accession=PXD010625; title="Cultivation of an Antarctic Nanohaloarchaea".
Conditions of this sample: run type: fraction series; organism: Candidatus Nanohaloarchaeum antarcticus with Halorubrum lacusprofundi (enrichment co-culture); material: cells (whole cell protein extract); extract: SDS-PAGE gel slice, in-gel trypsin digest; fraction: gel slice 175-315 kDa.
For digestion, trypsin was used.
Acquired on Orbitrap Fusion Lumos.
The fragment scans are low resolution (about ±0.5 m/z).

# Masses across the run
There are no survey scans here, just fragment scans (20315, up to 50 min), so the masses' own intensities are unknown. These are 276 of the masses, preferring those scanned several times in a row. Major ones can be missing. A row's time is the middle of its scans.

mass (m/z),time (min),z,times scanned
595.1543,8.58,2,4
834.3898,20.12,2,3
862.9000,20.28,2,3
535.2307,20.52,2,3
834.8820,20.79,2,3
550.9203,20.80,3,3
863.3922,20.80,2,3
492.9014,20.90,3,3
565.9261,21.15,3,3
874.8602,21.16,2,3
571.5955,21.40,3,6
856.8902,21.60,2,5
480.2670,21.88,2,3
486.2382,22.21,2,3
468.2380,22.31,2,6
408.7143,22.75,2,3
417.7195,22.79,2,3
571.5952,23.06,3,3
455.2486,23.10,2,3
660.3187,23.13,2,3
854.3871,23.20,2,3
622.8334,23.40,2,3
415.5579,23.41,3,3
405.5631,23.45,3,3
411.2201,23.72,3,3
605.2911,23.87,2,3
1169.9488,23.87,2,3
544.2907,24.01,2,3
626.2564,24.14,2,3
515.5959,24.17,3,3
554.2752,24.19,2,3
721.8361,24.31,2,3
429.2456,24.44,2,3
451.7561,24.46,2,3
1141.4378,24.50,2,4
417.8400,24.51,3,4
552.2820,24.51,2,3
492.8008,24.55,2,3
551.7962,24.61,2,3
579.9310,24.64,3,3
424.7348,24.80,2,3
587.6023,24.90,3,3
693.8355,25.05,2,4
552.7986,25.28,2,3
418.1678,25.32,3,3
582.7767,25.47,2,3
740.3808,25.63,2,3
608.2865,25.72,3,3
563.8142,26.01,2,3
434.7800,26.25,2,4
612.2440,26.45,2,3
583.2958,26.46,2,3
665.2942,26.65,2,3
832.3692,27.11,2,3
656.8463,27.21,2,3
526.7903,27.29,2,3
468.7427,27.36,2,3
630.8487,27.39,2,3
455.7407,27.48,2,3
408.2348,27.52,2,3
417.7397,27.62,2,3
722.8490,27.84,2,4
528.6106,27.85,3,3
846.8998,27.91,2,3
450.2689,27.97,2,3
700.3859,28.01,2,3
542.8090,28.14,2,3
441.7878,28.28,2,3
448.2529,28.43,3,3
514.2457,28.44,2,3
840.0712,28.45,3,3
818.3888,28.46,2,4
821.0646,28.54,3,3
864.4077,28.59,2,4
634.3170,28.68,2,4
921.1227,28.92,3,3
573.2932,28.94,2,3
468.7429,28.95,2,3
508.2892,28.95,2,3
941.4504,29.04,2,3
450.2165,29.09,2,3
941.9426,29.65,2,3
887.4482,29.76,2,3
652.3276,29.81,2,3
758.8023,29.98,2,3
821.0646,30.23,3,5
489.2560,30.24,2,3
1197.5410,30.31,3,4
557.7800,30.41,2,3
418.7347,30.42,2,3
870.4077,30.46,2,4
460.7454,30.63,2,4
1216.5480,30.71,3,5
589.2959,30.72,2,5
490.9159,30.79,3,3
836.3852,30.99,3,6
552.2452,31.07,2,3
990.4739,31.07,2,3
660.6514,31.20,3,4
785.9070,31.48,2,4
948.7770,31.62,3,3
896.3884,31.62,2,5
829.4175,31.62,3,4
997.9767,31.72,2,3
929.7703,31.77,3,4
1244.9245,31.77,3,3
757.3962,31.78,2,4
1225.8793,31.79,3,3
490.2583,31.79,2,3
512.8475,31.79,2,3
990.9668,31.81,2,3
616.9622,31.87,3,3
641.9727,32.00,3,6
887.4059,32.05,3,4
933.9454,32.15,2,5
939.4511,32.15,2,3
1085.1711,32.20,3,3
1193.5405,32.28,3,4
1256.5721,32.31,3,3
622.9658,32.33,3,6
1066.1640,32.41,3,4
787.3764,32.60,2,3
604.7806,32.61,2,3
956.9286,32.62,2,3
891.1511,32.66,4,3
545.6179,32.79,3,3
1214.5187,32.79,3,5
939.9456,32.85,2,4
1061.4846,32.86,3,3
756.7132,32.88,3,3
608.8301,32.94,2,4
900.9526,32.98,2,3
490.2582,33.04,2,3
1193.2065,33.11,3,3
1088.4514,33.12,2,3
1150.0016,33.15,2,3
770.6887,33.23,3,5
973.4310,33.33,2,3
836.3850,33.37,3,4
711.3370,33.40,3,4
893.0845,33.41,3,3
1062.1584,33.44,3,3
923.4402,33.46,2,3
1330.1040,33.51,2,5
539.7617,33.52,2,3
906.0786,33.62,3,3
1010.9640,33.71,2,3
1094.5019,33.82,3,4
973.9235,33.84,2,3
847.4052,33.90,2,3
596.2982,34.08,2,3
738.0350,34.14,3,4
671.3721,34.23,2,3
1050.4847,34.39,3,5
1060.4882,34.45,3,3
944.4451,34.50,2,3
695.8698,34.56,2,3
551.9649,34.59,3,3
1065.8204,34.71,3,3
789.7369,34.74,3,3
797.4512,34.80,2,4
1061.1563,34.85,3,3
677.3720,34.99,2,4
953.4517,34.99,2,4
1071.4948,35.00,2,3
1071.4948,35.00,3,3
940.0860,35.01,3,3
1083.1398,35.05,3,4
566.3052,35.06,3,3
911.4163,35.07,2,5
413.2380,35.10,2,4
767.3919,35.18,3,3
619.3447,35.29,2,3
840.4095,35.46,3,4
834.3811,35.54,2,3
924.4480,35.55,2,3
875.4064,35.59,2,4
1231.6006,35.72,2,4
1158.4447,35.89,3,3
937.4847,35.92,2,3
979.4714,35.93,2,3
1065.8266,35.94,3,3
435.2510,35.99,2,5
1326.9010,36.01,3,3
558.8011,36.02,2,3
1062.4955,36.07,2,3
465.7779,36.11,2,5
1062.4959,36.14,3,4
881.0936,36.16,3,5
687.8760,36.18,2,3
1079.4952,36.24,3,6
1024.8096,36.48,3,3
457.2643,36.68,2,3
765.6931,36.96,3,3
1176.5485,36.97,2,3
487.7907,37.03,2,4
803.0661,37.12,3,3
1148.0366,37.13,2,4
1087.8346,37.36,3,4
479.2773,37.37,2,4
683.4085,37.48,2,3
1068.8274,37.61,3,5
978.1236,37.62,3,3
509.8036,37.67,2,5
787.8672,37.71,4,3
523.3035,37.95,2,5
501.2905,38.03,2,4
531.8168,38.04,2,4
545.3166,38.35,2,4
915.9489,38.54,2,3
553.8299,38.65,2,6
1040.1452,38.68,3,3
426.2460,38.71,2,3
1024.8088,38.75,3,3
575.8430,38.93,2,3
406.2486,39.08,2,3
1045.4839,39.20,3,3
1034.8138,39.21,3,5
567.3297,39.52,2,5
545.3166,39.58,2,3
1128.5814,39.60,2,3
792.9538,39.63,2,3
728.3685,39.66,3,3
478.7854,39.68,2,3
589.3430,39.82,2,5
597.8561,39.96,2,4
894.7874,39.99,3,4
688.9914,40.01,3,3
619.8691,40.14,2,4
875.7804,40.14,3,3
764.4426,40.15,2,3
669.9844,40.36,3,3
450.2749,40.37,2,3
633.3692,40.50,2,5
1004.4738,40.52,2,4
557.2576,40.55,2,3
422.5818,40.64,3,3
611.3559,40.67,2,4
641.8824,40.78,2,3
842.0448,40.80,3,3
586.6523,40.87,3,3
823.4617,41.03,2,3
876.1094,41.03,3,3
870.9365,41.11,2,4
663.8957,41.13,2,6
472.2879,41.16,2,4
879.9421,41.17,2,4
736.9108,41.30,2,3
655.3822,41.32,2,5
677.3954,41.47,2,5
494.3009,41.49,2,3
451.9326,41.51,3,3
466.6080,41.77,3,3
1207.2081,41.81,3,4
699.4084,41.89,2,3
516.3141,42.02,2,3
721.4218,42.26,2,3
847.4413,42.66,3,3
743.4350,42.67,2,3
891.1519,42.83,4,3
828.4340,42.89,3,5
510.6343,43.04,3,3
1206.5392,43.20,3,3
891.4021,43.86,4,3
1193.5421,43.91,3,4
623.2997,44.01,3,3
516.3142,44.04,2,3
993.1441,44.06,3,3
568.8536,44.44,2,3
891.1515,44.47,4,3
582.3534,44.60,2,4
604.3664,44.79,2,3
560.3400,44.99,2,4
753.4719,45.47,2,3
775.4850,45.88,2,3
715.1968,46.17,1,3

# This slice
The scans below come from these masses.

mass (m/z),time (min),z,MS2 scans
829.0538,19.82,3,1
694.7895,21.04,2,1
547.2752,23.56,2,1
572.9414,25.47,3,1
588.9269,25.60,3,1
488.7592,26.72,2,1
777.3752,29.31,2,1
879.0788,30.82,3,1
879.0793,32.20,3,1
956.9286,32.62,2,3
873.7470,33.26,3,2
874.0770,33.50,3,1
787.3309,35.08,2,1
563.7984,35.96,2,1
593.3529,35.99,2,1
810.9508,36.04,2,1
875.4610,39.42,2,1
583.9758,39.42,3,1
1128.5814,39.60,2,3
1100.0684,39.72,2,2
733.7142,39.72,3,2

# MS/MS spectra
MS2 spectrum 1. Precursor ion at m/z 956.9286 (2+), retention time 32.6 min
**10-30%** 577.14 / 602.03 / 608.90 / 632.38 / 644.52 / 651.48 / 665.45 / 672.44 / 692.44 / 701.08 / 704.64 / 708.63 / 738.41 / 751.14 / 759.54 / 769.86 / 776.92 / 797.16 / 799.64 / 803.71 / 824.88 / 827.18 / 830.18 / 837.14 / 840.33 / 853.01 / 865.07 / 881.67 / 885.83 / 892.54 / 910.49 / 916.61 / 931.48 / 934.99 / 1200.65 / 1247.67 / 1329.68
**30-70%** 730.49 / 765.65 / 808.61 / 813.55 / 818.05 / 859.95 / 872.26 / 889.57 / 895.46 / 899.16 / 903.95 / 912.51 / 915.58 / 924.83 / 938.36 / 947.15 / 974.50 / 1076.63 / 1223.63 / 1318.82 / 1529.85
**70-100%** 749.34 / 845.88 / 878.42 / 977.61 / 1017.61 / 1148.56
Candidate: none found

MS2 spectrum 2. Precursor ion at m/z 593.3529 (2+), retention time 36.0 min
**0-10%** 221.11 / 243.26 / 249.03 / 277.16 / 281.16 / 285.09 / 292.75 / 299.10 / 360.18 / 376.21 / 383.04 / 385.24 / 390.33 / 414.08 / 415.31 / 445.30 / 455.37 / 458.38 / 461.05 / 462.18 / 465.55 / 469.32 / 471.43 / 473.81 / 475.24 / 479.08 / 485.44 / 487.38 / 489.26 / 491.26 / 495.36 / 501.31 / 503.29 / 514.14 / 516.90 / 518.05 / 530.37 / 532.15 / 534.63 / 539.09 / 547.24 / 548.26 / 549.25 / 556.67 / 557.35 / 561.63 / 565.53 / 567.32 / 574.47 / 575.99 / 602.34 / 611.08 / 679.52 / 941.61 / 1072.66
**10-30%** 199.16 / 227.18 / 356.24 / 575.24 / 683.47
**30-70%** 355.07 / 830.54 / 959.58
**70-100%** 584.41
Candidate: LLEFVPAAVAR
Probability correct: 99%
Peak annotations: 199.16 a2, 227.18 b2, 356.24 b3, 469.32 y5-18, 475.24 a4, 487.38 y5, 503.29 b4, 567.32 y6-17, 602.34 b5, 683.47 y7, 830.54 y8, 941.61 y9-18, 959.58 y9, 1072.66 y10

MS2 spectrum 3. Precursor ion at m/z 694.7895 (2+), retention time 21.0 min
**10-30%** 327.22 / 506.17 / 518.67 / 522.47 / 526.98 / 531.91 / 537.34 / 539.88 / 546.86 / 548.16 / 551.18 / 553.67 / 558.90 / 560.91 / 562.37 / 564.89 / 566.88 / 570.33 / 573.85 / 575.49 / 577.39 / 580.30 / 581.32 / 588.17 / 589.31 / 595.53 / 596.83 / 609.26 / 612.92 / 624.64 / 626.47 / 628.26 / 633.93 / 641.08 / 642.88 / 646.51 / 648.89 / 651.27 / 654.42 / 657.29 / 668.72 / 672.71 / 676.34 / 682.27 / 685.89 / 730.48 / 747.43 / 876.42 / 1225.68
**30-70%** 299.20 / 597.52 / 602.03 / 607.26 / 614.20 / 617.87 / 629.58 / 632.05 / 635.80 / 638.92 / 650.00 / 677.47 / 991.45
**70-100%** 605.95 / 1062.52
Candidate: YYADEDNQNTR
Probability correct: 99%
Peak annotations: 299.20 a2, 327.22 b2, 531.91 y9^2, 632.05 y5, 685.89 p-18^2, 747.43 y6, 876.42 y7, 991.45 y8, 1062.52 y9, 1225.68 y10

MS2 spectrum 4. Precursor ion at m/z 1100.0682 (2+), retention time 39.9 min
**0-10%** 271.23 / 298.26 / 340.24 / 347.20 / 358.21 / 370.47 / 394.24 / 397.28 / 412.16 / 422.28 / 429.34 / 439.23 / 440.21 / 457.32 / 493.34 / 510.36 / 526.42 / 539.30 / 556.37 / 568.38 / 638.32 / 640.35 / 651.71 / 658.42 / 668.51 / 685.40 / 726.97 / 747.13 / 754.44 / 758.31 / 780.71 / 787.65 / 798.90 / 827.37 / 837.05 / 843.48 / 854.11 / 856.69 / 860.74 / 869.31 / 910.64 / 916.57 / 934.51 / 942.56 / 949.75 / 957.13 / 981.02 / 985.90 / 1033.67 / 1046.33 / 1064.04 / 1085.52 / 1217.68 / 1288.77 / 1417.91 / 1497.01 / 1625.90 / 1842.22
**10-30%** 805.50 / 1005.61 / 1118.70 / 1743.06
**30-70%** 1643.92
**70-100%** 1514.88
Candidate: SVGNVVEPEAVLAEFPVDATR
Probability correct: 99%
Peak annotations: 340.24 b4-18, 347.20 y3, 358.21 b4, 429.34 a5, 439.23 b5-18, 440.21 b5-17, 457.32 b5, 539.30 b6-17, 556.37 b6, 640.35 y6-18, 658.42 y6, 668.51 b7-17, 685.40 b7, 754.44 a8, 805.50 y7, 916.57 y8-18, 934.51 y8, 1005.61 y9, 1118.70 y10, 1217.68 y11, 1288.77 y12, 1417.91 y13, 1514.88 y14, 1625.90 y15-18, 1643.92 y15, 1743.06 y16

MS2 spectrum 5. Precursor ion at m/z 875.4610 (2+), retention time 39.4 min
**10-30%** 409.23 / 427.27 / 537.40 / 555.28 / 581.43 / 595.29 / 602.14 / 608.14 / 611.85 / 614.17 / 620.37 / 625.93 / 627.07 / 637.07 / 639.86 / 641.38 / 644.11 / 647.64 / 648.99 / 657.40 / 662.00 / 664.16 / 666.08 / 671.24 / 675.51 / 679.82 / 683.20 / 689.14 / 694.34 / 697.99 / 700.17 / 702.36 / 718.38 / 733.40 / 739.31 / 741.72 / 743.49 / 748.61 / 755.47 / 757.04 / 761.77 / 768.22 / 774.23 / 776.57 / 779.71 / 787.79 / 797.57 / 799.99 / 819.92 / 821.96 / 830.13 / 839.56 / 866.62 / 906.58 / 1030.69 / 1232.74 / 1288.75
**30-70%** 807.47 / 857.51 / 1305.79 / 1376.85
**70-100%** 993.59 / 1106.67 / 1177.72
Candidate: SAGGTAQALSVLVADYAR
Probability correct: 99%
Peak annotations: 409.23 y3, 427.27 b6-18, 555.28 b7-18, 595.29 y5, 689.14 y13^2, 694.34 y6, 807.47 y7, 866.62 p-18^2, 906.58 y8, 993.59 y9, 1106.67 y10, 1177.72 y11, 1288.75 y12-17, 1305.79 y12, 1376.85 y13

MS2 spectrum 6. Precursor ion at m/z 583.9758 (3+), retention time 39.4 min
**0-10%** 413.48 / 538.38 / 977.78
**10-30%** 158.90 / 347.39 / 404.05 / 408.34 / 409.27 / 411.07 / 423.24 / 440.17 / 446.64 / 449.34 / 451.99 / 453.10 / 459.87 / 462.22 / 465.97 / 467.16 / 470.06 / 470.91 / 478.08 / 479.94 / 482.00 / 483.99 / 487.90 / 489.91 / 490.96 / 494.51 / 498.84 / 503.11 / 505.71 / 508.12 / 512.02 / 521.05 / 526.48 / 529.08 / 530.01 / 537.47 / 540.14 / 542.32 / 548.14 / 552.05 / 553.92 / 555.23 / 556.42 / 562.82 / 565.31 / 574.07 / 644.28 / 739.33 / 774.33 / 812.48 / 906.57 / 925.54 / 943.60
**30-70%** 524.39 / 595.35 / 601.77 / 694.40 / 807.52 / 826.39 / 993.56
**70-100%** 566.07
The same neutral mass as scan 5, in a different charge state and at about the same time. The peaks in common include that scan's y3, y5, y6, y7, y8 and y9.
Candidate: SAGGTAQALSVLVADYAR
Probability correct: 99%
Peak annotations: 409.27 y3, 524.39 y4, 529.08 b12^2, 553.92 y10^2, 595.35 y5, 644.28 b8, 694.40 y6, 807.52 y7, 906.57 y8, 925.54 b11-18, 943.60 b11, 993.56 y9

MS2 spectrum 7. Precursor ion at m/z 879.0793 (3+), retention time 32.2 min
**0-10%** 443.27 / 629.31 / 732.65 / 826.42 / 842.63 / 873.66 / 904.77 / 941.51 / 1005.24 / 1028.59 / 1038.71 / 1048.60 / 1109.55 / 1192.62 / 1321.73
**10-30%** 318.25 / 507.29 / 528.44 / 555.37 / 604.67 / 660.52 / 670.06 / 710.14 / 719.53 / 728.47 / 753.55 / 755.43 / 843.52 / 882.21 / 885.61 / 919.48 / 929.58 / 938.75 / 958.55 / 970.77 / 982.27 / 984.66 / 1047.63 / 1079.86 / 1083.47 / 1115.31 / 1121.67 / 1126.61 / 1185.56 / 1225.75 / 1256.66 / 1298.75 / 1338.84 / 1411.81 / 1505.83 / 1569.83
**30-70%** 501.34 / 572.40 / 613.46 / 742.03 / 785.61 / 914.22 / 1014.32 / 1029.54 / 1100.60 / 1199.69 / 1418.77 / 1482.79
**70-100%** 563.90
Candidate: FSTAAMSLGSISPEAHENNAIAM(ox)NR
Probability correct: 70%
Could also be: FSTAAMSLGSLSPEAHENNSIAMNR - 30%
Peak annotations, assuming the first: 318.25 b3-18, 507.29 y4, 742.03 y13^2, 785.61 y14^2, 885.61 y16^2, 904.77 y17-18^2, 914.22 y17^2, 919.48 y8, 970.77 y18^2, 1005.24 y19-18^2, 1014.32 y19^2, 1079.86 y20^2, 1100.60 b22^2, 1115.31 y21^2, 1185.56 y10, 1256.66 y11, 1482.79 y13, 1569.83 y14

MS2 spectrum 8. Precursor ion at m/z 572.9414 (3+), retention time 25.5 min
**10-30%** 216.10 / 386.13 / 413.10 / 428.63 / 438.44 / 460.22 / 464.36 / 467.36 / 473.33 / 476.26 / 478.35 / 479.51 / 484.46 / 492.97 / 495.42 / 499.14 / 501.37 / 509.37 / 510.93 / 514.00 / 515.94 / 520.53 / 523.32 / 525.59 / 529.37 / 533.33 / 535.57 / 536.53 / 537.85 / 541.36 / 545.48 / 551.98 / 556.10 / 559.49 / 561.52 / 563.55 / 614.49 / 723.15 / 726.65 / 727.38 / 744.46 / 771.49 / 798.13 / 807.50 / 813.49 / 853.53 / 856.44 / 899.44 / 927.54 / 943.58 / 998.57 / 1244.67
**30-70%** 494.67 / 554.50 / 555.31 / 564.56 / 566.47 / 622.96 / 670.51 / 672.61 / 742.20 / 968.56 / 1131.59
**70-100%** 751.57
Candidate: SQGTVLYDGEKMSSSK
Probability correct: 99%
Peak annotations: 216.10 b2, 473.33 b5, 566.47 y10^2, 622.96 y11^2, 672.61 y12^2, 723.15 y13^2, 742.20 b14^2, 751.57 y14^2, 853.53 y8, 968.56 y9, 1131.59 y10, 1244.67 y11

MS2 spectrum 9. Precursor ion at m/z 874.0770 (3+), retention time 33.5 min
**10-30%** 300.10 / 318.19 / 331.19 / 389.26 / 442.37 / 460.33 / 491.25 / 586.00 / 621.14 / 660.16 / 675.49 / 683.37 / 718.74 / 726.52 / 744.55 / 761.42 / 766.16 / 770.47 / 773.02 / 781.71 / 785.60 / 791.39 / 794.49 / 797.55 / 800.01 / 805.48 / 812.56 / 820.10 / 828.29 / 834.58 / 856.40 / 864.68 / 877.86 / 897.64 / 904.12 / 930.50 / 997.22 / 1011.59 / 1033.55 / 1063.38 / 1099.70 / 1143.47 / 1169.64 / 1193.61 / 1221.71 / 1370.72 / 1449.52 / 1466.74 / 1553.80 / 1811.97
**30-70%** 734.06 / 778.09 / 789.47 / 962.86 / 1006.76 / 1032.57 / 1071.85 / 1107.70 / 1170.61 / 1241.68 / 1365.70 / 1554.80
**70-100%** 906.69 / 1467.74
Candidate: FSTAAMSLGSISPEAHEN(deam)NAIAMNR
Probability correct: 90%
Could also be: FSTAAMSLGSISPEAHENN(deam)AIAMNR - 5%
Peak annotations, assuming the first: 318.19 b3-18, 389.26 b4-18, 460.33 b5-18, 491.25 y4, 586.00 y10^2 or y16^3, 675.49 y6, 734.06 y13^2, 778.09 y14^2, 785.60 b16-18^2, 789.47 y7, 791.39 b8-18, 794.49 b16^2, 834.58 y15^2, 877.86 y16^2, 897.64 y17-18^2, 906.69 y17^2, 962.86 y18^2, 1006.76 y19^2, 1033.55 y9, 1071.85 y20^2, 1107.70 y21^2, 1143.47 y22^2, 1170.61 y10, 1193.61 y23^2, 1241.68 y11, 1370.72 y12, 1467.74 y13, 1554.80 y14, 1811.97 y17

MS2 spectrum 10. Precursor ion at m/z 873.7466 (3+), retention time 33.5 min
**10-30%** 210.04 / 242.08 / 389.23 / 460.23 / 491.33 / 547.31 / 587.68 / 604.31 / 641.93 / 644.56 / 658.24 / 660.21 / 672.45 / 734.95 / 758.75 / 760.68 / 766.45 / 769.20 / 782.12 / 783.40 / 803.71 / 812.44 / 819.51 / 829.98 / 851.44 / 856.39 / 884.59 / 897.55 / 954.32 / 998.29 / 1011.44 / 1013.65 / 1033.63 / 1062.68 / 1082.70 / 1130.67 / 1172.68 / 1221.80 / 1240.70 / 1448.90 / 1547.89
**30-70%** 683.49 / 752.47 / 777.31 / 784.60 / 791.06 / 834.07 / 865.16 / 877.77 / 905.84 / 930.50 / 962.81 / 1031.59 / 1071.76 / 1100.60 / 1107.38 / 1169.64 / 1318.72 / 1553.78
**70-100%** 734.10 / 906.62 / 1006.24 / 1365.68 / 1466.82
Compared with scan 9, this peptide measures about 0.99 Da lighter. The peaks in common include that scan's y4, y13^2, y16^2, y18^2, y20^2 and y21^2.
Candidate: FSTAAMSLGSISPEAHENNAIAMNR
Probability correct: 99%
Peak annotations: 389.23 b4-18, 460.23 b5-18, 491.33 y4, 604.31 y5, 734.10 y13^2, 777.31 y14^2, 834.07 y15^2, 877.77 y16^2, 905.84 y17^2, 962.81 y18^2, 1006.24 y19^2, 1062.68 y20-18^2, 1071.76 y20^2, 1100.60 b22^2, 1107.38 y21^2, 1169.64 y10, 1240.70 y11, 1466.82 y13, 1553.78 y14

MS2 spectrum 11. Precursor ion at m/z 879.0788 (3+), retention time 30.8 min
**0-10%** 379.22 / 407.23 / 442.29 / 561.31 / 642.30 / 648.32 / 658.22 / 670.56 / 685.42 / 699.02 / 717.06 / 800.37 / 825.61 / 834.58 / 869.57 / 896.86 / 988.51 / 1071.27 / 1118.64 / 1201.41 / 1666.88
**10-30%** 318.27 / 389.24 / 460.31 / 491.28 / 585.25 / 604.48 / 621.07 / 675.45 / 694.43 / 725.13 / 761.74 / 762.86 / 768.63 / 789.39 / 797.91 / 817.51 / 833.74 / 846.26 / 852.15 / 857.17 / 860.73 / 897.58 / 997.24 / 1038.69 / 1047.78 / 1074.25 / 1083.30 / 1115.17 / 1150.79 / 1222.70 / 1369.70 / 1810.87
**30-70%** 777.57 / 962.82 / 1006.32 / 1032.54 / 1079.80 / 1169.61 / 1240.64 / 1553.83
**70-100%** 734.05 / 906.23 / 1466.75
Compared with scan 10, this peptide measures about 16.00 Da heavier. Shared peaks include scan 10's y4, y11, y14, y14^2, y17^2, y18^2 and y19^2. Moved by the same mass, divided by the ion's charge: scan 10's y20^2 to 1079.80, y21^2 to 1115.17.
Candidate: FSTAAM(ox)SLGSISPEAHENNAIAMNR
Probability correct: 99%
Peak annotations: 318.27 b3-18, 379.22 a4, 389.24 b4-18, 407.23 b4, 460.31 b5-18, 491.28 y4, 604.48 y5 or y17^3, 621.07 y11^2, 642.30 y18^3, 675.45 y6, 685.42 y12^2, 694.43 b7-18, 725.13 b15-18^2 or y13-18^2, 734.05 y13^2 or b15^2, 768.63 y14-18^2, 777.57 y14^2, 789.39 y7, 906.23 y17^2, 962.82 y18^2, 997.24 y19-18^2, 1006.32 y19^2, 1032.54 y9, 1071.27 y20-17^2, 1079.80 y20^2, 1115.17 y21^2, 1150.79 y22^2, 1169.61 y10 or b12, 1201.41 y23^2, 1240.64 y11, 1369.70 y12, 1466.75 y13 or b15, 1553.83 y14, 1666.88 y15, 1810.87 y17

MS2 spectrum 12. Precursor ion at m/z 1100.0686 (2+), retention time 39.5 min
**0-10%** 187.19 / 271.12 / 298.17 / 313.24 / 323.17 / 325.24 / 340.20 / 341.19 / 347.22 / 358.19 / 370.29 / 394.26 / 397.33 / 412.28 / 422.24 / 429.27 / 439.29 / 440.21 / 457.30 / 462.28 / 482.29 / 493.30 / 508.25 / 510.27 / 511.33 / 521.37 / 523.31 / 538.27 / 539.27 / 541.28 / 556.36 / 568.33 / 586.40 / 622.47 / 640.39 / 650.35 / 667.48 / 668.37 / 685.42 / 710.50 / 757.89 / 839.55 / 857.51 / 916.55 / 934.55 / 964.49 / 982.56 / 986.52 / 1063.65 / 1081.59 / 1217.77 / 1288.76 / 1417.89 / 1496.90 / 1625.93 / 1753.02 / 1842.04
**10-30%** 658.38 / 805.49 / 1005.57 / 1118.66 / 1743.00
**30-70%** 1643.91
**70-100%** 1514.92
Same precursor as scan 4 and at about the same time. Shared peaks include that scan's y9, y10, y11, y12, y13, y14, y15 and y16.
Candidate: SVGNVVEPEAVLAEFPVDATR
Probability correct: 99%
Peak annotations: 187.19 b2, 340.20 b4-18, 341.19 b4-17, 347.22 y3, 358.19 b4, 429.27 a5, 439.29 b5-18, 457.30 b5, 462.28 y4, 538.27 b6-18, 556.36 b6, 640.39 y6-18, 658.38 y6, 668.37 b7-17, 685.42 b7, 805.49 y7, 934.55 y8, 982.56 b10, 1005.57 y9, 1063.65 b11-18, 1081.59 b11, 1118.66 y10, 1217.77 y11, 1288.76 y12, 1417.89 y13, 1496.90 y14-18, 1514.92 y14, 1625.93 y15-18, 1643.91 y15, 1743.00 y16, 1842.04 y17

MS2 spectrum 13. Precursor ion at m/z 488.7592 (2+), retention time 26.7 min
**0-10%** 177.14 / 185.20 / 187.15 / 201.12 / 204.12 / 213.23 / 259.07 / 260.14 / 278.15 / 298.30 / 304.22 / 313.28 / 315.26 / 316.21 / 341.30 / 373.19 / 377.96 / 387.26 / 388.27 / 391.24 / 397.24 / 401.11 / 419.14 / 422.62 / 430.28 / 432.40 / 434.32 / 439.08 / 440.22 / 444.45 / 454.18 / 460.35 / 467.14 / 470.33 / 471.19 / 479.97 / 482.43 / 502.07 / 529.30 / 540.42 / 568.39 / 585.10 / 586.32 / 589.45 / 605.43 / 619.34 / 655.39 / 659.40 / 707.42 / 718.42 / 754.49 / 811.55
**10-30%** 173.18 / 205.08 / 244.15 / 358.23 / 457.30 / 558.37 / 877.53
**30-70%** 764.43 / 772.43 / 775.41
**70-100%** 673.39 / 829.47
Candidate: FGVDTVNPK
Probability correct: 99%
Peak annotations: 177.14 a2, 187.15 b2-18, 205.08 b2, 244.15 y2, 304.22 b3, 358.23 y3, 391.24 a4, 401.11 b4-18, 419.14 b4, 440.22 y4-17, 457.30 y4, 479.97 p-18^2, 540.42 y5-18, 558.37 y5, 619.34 b6, 655.39 y6-18, 673.39 y6, 754.49 y7-18, 772.43 y7, 811.55 y8-18, 829.47 y8

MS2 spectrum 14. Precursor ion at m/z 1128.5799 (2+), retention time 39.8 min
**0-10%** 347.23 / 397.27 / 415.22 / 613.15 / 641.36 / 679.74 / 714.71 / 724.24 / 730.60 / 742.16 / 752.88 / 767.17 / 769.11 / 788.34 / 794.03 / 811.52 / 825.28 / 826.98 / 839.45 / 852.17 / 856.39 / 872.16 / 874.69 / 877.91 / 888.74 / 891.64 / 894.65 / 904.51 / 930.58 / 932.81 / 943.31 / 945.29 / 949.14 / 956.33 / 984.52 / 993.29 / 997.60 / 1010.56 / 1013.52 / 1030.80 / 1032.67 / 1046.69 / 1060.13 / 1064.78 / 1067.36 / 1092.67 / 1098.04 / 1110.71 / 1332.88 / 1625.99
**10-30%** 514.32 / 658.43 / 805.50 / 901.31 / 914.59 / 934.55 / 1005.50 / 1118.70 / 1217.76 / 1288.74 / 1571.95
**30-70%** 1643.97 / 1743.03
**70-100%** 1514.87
Compared with scan 12, this peptide measures about 57.02 Da heavier. Recurring here: scan 12's y8, y9, y10, y11, y12, y14, y15 and y16. Shifted by that mass: that scan's b4 to 415.22, b5 to 514.32.
Candidate: (cam)-SVGNVVEPEAVLAEFPVDATR
Probability correct: 65%
Could also be: something unlisted - 35%
Peak annotations: 347.23 y3, 397.27 b4-18, 415.22 b4, 514.32 b5, 641.36 y6-17, 658.43 y6, 805.50 y7, 811.52 a8, 839.45 b8, 872.16 y16^2, 934.55 y8, 1005.50 y9, 1110.71 a11, 1118.70 y10, 1217.76 y11, 1288.74 y12, 1514.87 y14, 1625.99 y15-18, 1643.97 y15, 1743.03 y16

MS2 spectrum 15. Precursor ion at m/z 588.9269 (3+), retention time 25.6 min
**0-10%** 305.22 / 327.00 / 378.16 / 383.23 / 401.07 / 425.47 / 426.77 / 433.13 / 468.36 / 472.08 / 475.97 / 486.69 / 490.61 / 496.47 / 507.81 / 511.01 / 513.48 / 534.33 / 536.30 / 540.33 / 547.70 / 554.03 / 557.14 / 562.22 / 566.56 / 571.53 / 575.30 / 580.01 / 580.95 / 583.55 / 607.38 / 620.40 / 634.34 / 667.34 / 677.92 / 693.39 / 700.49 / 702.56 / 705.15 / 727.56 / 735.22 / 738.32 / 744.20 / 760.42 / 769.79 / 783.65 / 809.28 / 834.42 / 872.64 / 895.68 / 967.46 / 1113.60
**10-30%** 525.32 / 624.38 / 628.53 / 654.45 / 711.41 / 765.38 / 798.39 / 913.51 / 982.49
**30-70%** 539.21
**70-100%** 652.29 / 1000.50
Candidate: HDN(deam)GNIISDSGEGYASK
Probability correct: 70%
Could also be: HDNGN(deam)IISDSGEGYASK - 20%
Peak annotations, assuming the first: 305.22 y3, 426.77 b8^2, 468.36 y4, 525.32 y5, 539.21 b5, 540.33 b5 iso1, 624.38 a6, 634.34 b6-18, 652.29 b6, 654.45 y6, 693.39 y7-18, 711.41 y7, 765.38 b7, 798.39 y8, 834.42 b8-18, 913.51 y9, 967.46 b9, 982.49 y10-18, 1000.50 y10, 1113.60 y11

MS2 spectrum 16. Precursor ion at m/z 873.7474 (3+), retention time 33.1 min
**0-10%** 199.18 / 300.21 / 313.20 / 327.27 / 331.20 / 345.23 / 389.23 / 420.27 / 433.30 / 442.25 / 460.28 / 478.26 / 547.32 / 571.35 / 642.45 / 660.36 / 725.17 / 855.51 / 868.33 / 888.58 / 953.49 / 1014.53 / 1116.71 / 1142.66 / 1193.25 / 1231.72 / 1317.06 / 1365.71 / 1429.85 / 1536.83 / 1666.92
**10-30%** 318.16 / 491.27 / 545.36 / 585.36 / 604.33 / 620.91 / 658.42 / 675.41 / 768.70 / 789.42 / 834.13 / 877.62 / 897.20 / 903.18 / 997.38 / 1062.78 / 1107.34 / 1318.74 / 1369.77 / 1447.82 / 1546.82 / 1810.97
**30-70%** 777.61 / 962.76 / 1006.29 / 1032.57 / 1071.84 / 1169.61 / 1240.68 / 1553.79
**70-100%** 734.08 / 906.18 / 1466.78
Same precursor as scan 10 and at about the same time. Shared peaks include that scan's y14^2, y15^2, y16^2, y17^2, y18^2, y19^2, y20^2 and y21^2.
Candidate: FSTAAMSLGSISPEAHENNAIAMNR
Probability correct: 99%
Peak annotations: 318.16 b3-18, 389.23 b4-18, 420.27 y3, 460.28 b5-18, 478.26 b5, 491.27 y4, 585.36 y10^2 or y16^3, 604.33 y5, 620.91 y11^2, 658.42 y6-17, 675.41 y6, 734.08 y13^2, 777.61 y14^2, 789.42 y7, 834.13 y15^2, 877.62 y16^2, 897.20 y17-18^2, 906.18 y17^2, 953.49 b10, 962.76 y18^2, 1006.29 y19^2, 1014.53 y9-18, 1032.57 y9, 1062.78 y20-18^2, 1071.84 y20^2, 1107.34 y21^2, 1142.66 y22^2, 1169.61 y10, 1193.25 y23^2, 1240.68 y11, 1369.77 y12, 1466.78 y13, 1536.83 y14-17, 1553.79 y14, 1666.92 y15, 1810.97 y17

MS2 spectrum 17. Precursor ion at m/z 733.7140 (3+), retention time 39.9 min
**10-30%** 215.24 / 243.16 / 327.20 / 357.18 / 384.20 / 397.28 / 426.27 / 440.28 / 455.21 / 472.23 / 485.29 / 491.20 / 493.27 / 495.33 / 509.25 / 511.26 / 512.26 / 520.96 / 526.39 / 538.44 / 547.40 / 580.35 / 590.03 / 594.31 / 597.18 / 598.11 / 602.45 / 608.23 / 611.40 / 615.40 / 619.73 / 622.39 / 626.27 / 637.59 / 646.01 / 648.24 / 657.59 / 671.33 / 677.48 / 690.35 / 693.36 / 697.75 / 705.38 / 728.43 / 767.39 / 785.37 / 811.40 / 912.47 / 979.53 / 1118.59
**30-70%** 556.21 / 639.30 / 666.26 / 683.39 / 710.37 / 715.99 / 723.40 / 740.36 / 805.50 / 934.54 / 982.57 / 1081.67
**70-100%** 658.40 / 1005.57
Same neutral mass as scan 4, in a different charge state and at about the same time. The peaks in common include that scan's y6, y7, y8, y9 and y10.
Candidate: SVGNVVEPEAVLAEFPVDATR
Probability correct: 90%
Peak annotations: 440.28 b5-17, 658.40 y6, 805.50 y7, 934.54 y8, 982.57 b10, 1005.57 y9, 1081.67 b11, 1118.59 y10

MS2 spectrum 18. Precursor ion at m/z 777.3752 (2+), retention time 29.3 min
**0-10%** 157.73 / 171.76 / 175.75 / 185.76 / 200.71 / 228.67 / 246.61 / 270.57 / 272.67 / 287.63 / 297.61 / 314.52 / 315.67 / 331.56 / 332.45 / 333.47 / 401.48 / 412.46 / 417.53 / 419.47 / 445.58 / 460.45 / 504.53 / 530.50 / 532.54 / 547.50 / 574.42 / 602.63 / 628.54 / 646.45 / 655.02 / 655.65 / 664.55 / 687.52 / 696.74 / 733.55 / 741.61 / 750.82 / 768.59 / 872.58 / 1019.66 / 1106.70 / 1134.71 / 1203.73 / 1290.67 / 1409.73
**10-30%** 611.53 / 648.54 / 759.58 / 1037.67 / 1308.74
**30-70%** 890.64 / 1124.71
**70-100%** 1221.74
Candidate: SGTSPSFIETSEGVR
Probability correct: 99%
Peak annotations: 314.52 y3-17, 331.56 y3, 460.45 y4, 547.50 y5, 602.63 y11-18^2, 611.53 y11^2, 646.45 b7-18, 648.54 y6, 655.02 y12^2, 759.58 b8-18 or y7-18, 890.64 y8, 1037.67 y9, 1106.70 y10-18, 1124.71 y10, 1203.73 y11-18, 1221.74 y11, 1308.74 y12

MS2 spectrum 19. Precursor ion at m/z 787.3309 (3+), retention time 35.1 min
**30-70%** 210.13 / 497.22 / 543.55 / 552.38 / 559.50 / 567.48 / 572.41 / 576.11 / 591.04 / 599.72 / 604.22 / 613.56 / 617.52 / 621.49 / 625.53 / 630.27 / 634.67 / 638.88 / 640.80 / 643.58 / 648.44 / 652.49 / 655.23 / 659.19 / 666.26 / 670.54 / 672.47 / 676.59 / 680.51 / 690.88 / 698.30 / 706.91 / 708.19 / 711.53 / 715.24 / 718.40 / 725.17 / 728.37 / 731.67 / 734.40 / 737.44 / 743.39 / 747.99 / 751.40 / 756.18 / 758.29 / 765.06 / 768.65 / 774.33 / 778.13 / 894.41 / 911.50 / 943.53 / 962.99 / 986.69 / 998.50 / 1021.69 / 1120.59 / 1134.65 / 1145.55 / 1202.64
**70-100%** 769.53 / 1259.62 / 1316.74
Candidate: no reliable match

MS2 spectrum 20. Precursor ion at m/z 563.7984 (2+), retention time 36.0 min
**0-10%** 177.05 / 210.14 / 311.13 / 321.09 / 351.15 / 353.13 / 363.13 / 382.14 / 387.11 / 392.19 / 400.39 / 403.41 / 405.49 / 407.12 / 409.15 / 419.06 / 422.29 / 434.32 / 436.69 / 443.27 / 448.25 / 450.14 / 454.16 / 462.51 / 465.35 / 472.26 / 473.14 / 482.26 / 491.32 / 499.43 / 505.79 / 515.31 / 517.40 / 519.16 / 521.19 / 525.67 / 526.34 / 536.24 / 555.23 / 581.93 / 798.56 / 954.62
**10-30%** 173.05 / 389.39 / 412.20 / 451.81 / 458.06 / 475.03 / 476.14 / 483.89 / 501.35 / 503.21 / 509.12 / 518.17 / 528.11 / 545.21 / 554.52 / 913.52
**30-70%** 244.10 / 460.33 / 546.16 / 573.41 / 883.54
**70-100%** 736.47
Candidate: DGAFYLATLR
Probability correct: 99%
Peak annotations: 173.05 b2, 244.10 b3, 363.13 a4, 389.39 y3, 443.27 y4-17, 460.33 y4, 526.34 a5, 536.24 b5-18, 573.41 y5, 736.47 y6, 883.54 y7, 954.62 y8

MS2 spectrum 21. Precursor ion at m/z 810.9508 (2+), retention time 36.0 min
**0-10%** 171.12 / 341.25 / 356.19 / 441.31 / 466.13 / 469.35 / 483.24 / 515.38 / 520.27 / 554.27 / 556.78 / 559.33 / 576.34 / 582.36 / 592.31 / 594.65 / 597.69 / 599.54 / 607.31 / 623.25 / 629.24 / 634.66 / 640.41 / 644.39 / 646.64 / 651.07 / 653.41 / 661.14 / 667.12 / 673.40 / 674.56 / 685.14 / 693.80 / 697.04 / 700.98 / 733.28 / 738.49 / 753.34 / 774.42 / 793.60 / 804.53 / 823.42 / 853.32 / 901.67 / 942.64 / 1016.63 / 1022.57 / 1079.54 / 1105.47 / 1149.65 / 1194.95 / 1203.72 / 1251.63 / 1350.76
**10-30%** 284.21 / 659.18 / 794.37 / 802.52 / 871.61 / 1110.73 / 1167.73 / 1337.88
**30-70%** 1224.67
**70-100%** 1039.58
Candidate: VALLGGAPAPDELIER
Probability correct: 99%
Peak annotations: 171.12 b2, 284.21 b3, 582.36 b7, 659.18 y5, 774.42 y6, 871.61 y7, 942.64 y8, 1022.57 y9-17, 1039.58 y9, 1110.73 y10, 1149.65 y11-18, 1167.73 y11, 1224.67 y12, 1337.88 y13

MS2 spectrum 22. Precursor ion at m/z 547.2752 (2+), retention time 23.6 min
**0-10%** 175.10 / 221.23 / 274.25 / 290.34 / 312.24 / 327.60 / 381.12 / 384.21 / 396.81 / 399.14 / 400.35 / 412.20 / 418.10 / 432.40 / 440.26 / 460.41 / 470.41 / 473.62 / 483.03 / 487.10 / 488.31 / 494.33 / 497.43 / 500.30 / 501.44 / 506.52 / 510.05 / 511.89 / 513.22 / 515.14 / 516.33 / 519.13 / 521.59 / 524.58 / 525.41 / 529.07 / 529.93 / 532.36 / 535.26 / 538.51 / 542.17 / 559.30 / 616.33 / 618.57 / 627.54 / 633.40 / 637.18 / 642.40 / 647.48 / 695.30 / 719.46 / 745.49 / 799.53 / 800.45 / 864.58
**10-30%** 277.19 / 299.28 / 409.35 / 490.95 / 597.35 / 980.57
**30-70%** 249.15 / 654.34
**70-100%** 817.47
Candidate: LYYGPTSHR
Probability correct: 99%
Peak annotations: 175.10 y1, 249.15 a2, 277.19 b2, 299.28 y5^2, 312.24 y2, 327.60 y6^2, 399.14 y3, 409.35 y7^2, 440.26 b3, 490.95 y8^2, 500.30 y4, 501.44 y4 iso1, 538.51 p-18^2, 597.35 y5, 654.34 y6, 800.45 y7-17, 817.47 y7, 980.57 y8

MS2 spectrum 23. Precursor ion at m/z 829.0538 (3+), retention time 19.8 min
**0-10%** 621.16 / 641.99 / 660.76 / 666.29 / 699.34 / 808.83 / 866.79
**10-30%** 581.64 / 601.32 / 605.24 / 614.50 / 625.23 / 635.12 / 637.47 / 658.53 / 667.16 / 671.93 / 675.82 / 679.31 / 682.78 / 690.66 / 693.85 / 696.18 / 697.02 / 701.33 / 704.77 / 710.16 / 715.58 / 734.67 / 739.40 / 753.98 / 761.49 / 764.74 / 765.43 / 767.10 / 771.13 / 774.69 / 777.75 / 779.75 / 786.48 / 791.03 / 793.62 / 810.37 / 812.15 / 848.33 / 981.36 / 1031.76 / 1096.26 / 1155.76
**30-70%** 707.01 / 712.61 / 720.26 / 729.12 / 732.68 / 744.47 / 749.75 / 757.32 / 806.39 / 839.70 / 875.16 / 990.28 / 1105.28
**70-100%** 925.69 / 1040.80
Candidate: SSTETETAATEQSSKSDSQRPTR with an M+1 precursor
Probability correct: 90%
Peak annotations: 635.12 b6, 744.47 y6, 839.70 y15^2, 875.16 y16^2, 925.69 y17^2, 990.28 y18^2, 1040.80 y19^2, 1105.28 y20^2 or b21^2, 1155.76 y21^2 or b22^2

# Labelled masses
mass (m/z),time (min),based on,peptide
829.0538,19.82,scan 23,SSTETETAATEQSSKSDSQRPTR with an M+1 precursor
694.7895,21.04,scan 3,YYADEDNQNTR
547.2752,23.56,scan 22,LYYGPTSHR
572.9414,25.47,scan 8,SQGTVLYDGEKMSSSK
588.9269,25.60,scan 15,HDN(deam)GNIISDSGEGYASK (site uncertain)
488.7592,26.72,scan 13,FGVDTVNPK
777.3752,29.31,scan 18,SGTSPSFIETSEGVR
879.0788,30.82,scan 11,FSTAAM(ox)SLGSISPEAHENNAIAMNR
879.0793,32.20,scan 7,FSTAAMSLGSISPEAHENNAIAM(ox)NR (uncertain)
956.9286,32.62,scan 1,unassigned
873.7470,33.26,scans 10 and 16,FSTAAMSLGSISPEAHENNAIAMNR
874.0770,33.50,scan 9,FSTAAMSLGSISPEAHEN(deam)NAIAMNR (site uncertain)
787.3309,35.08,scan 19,unassigned
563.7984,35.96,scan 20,DGAFYLATLR
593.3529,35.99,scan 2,LLEFVPAAVAR
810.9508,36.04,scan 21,VALLGGAPAPDELIER
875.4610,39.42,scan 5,SAGGTAQALSVLVADYAR
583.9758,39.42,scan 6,SAGGTAQALSVLVADYAR
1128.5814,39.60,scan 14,(cam)-SVGNVVEPEAVLAEFPVDATR (uncertain)
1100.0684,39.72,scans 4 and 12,SVGNVVEPEAVLAEFPVDATR
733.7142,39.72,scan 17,SVGNVVEPEAVLAEFPVDATR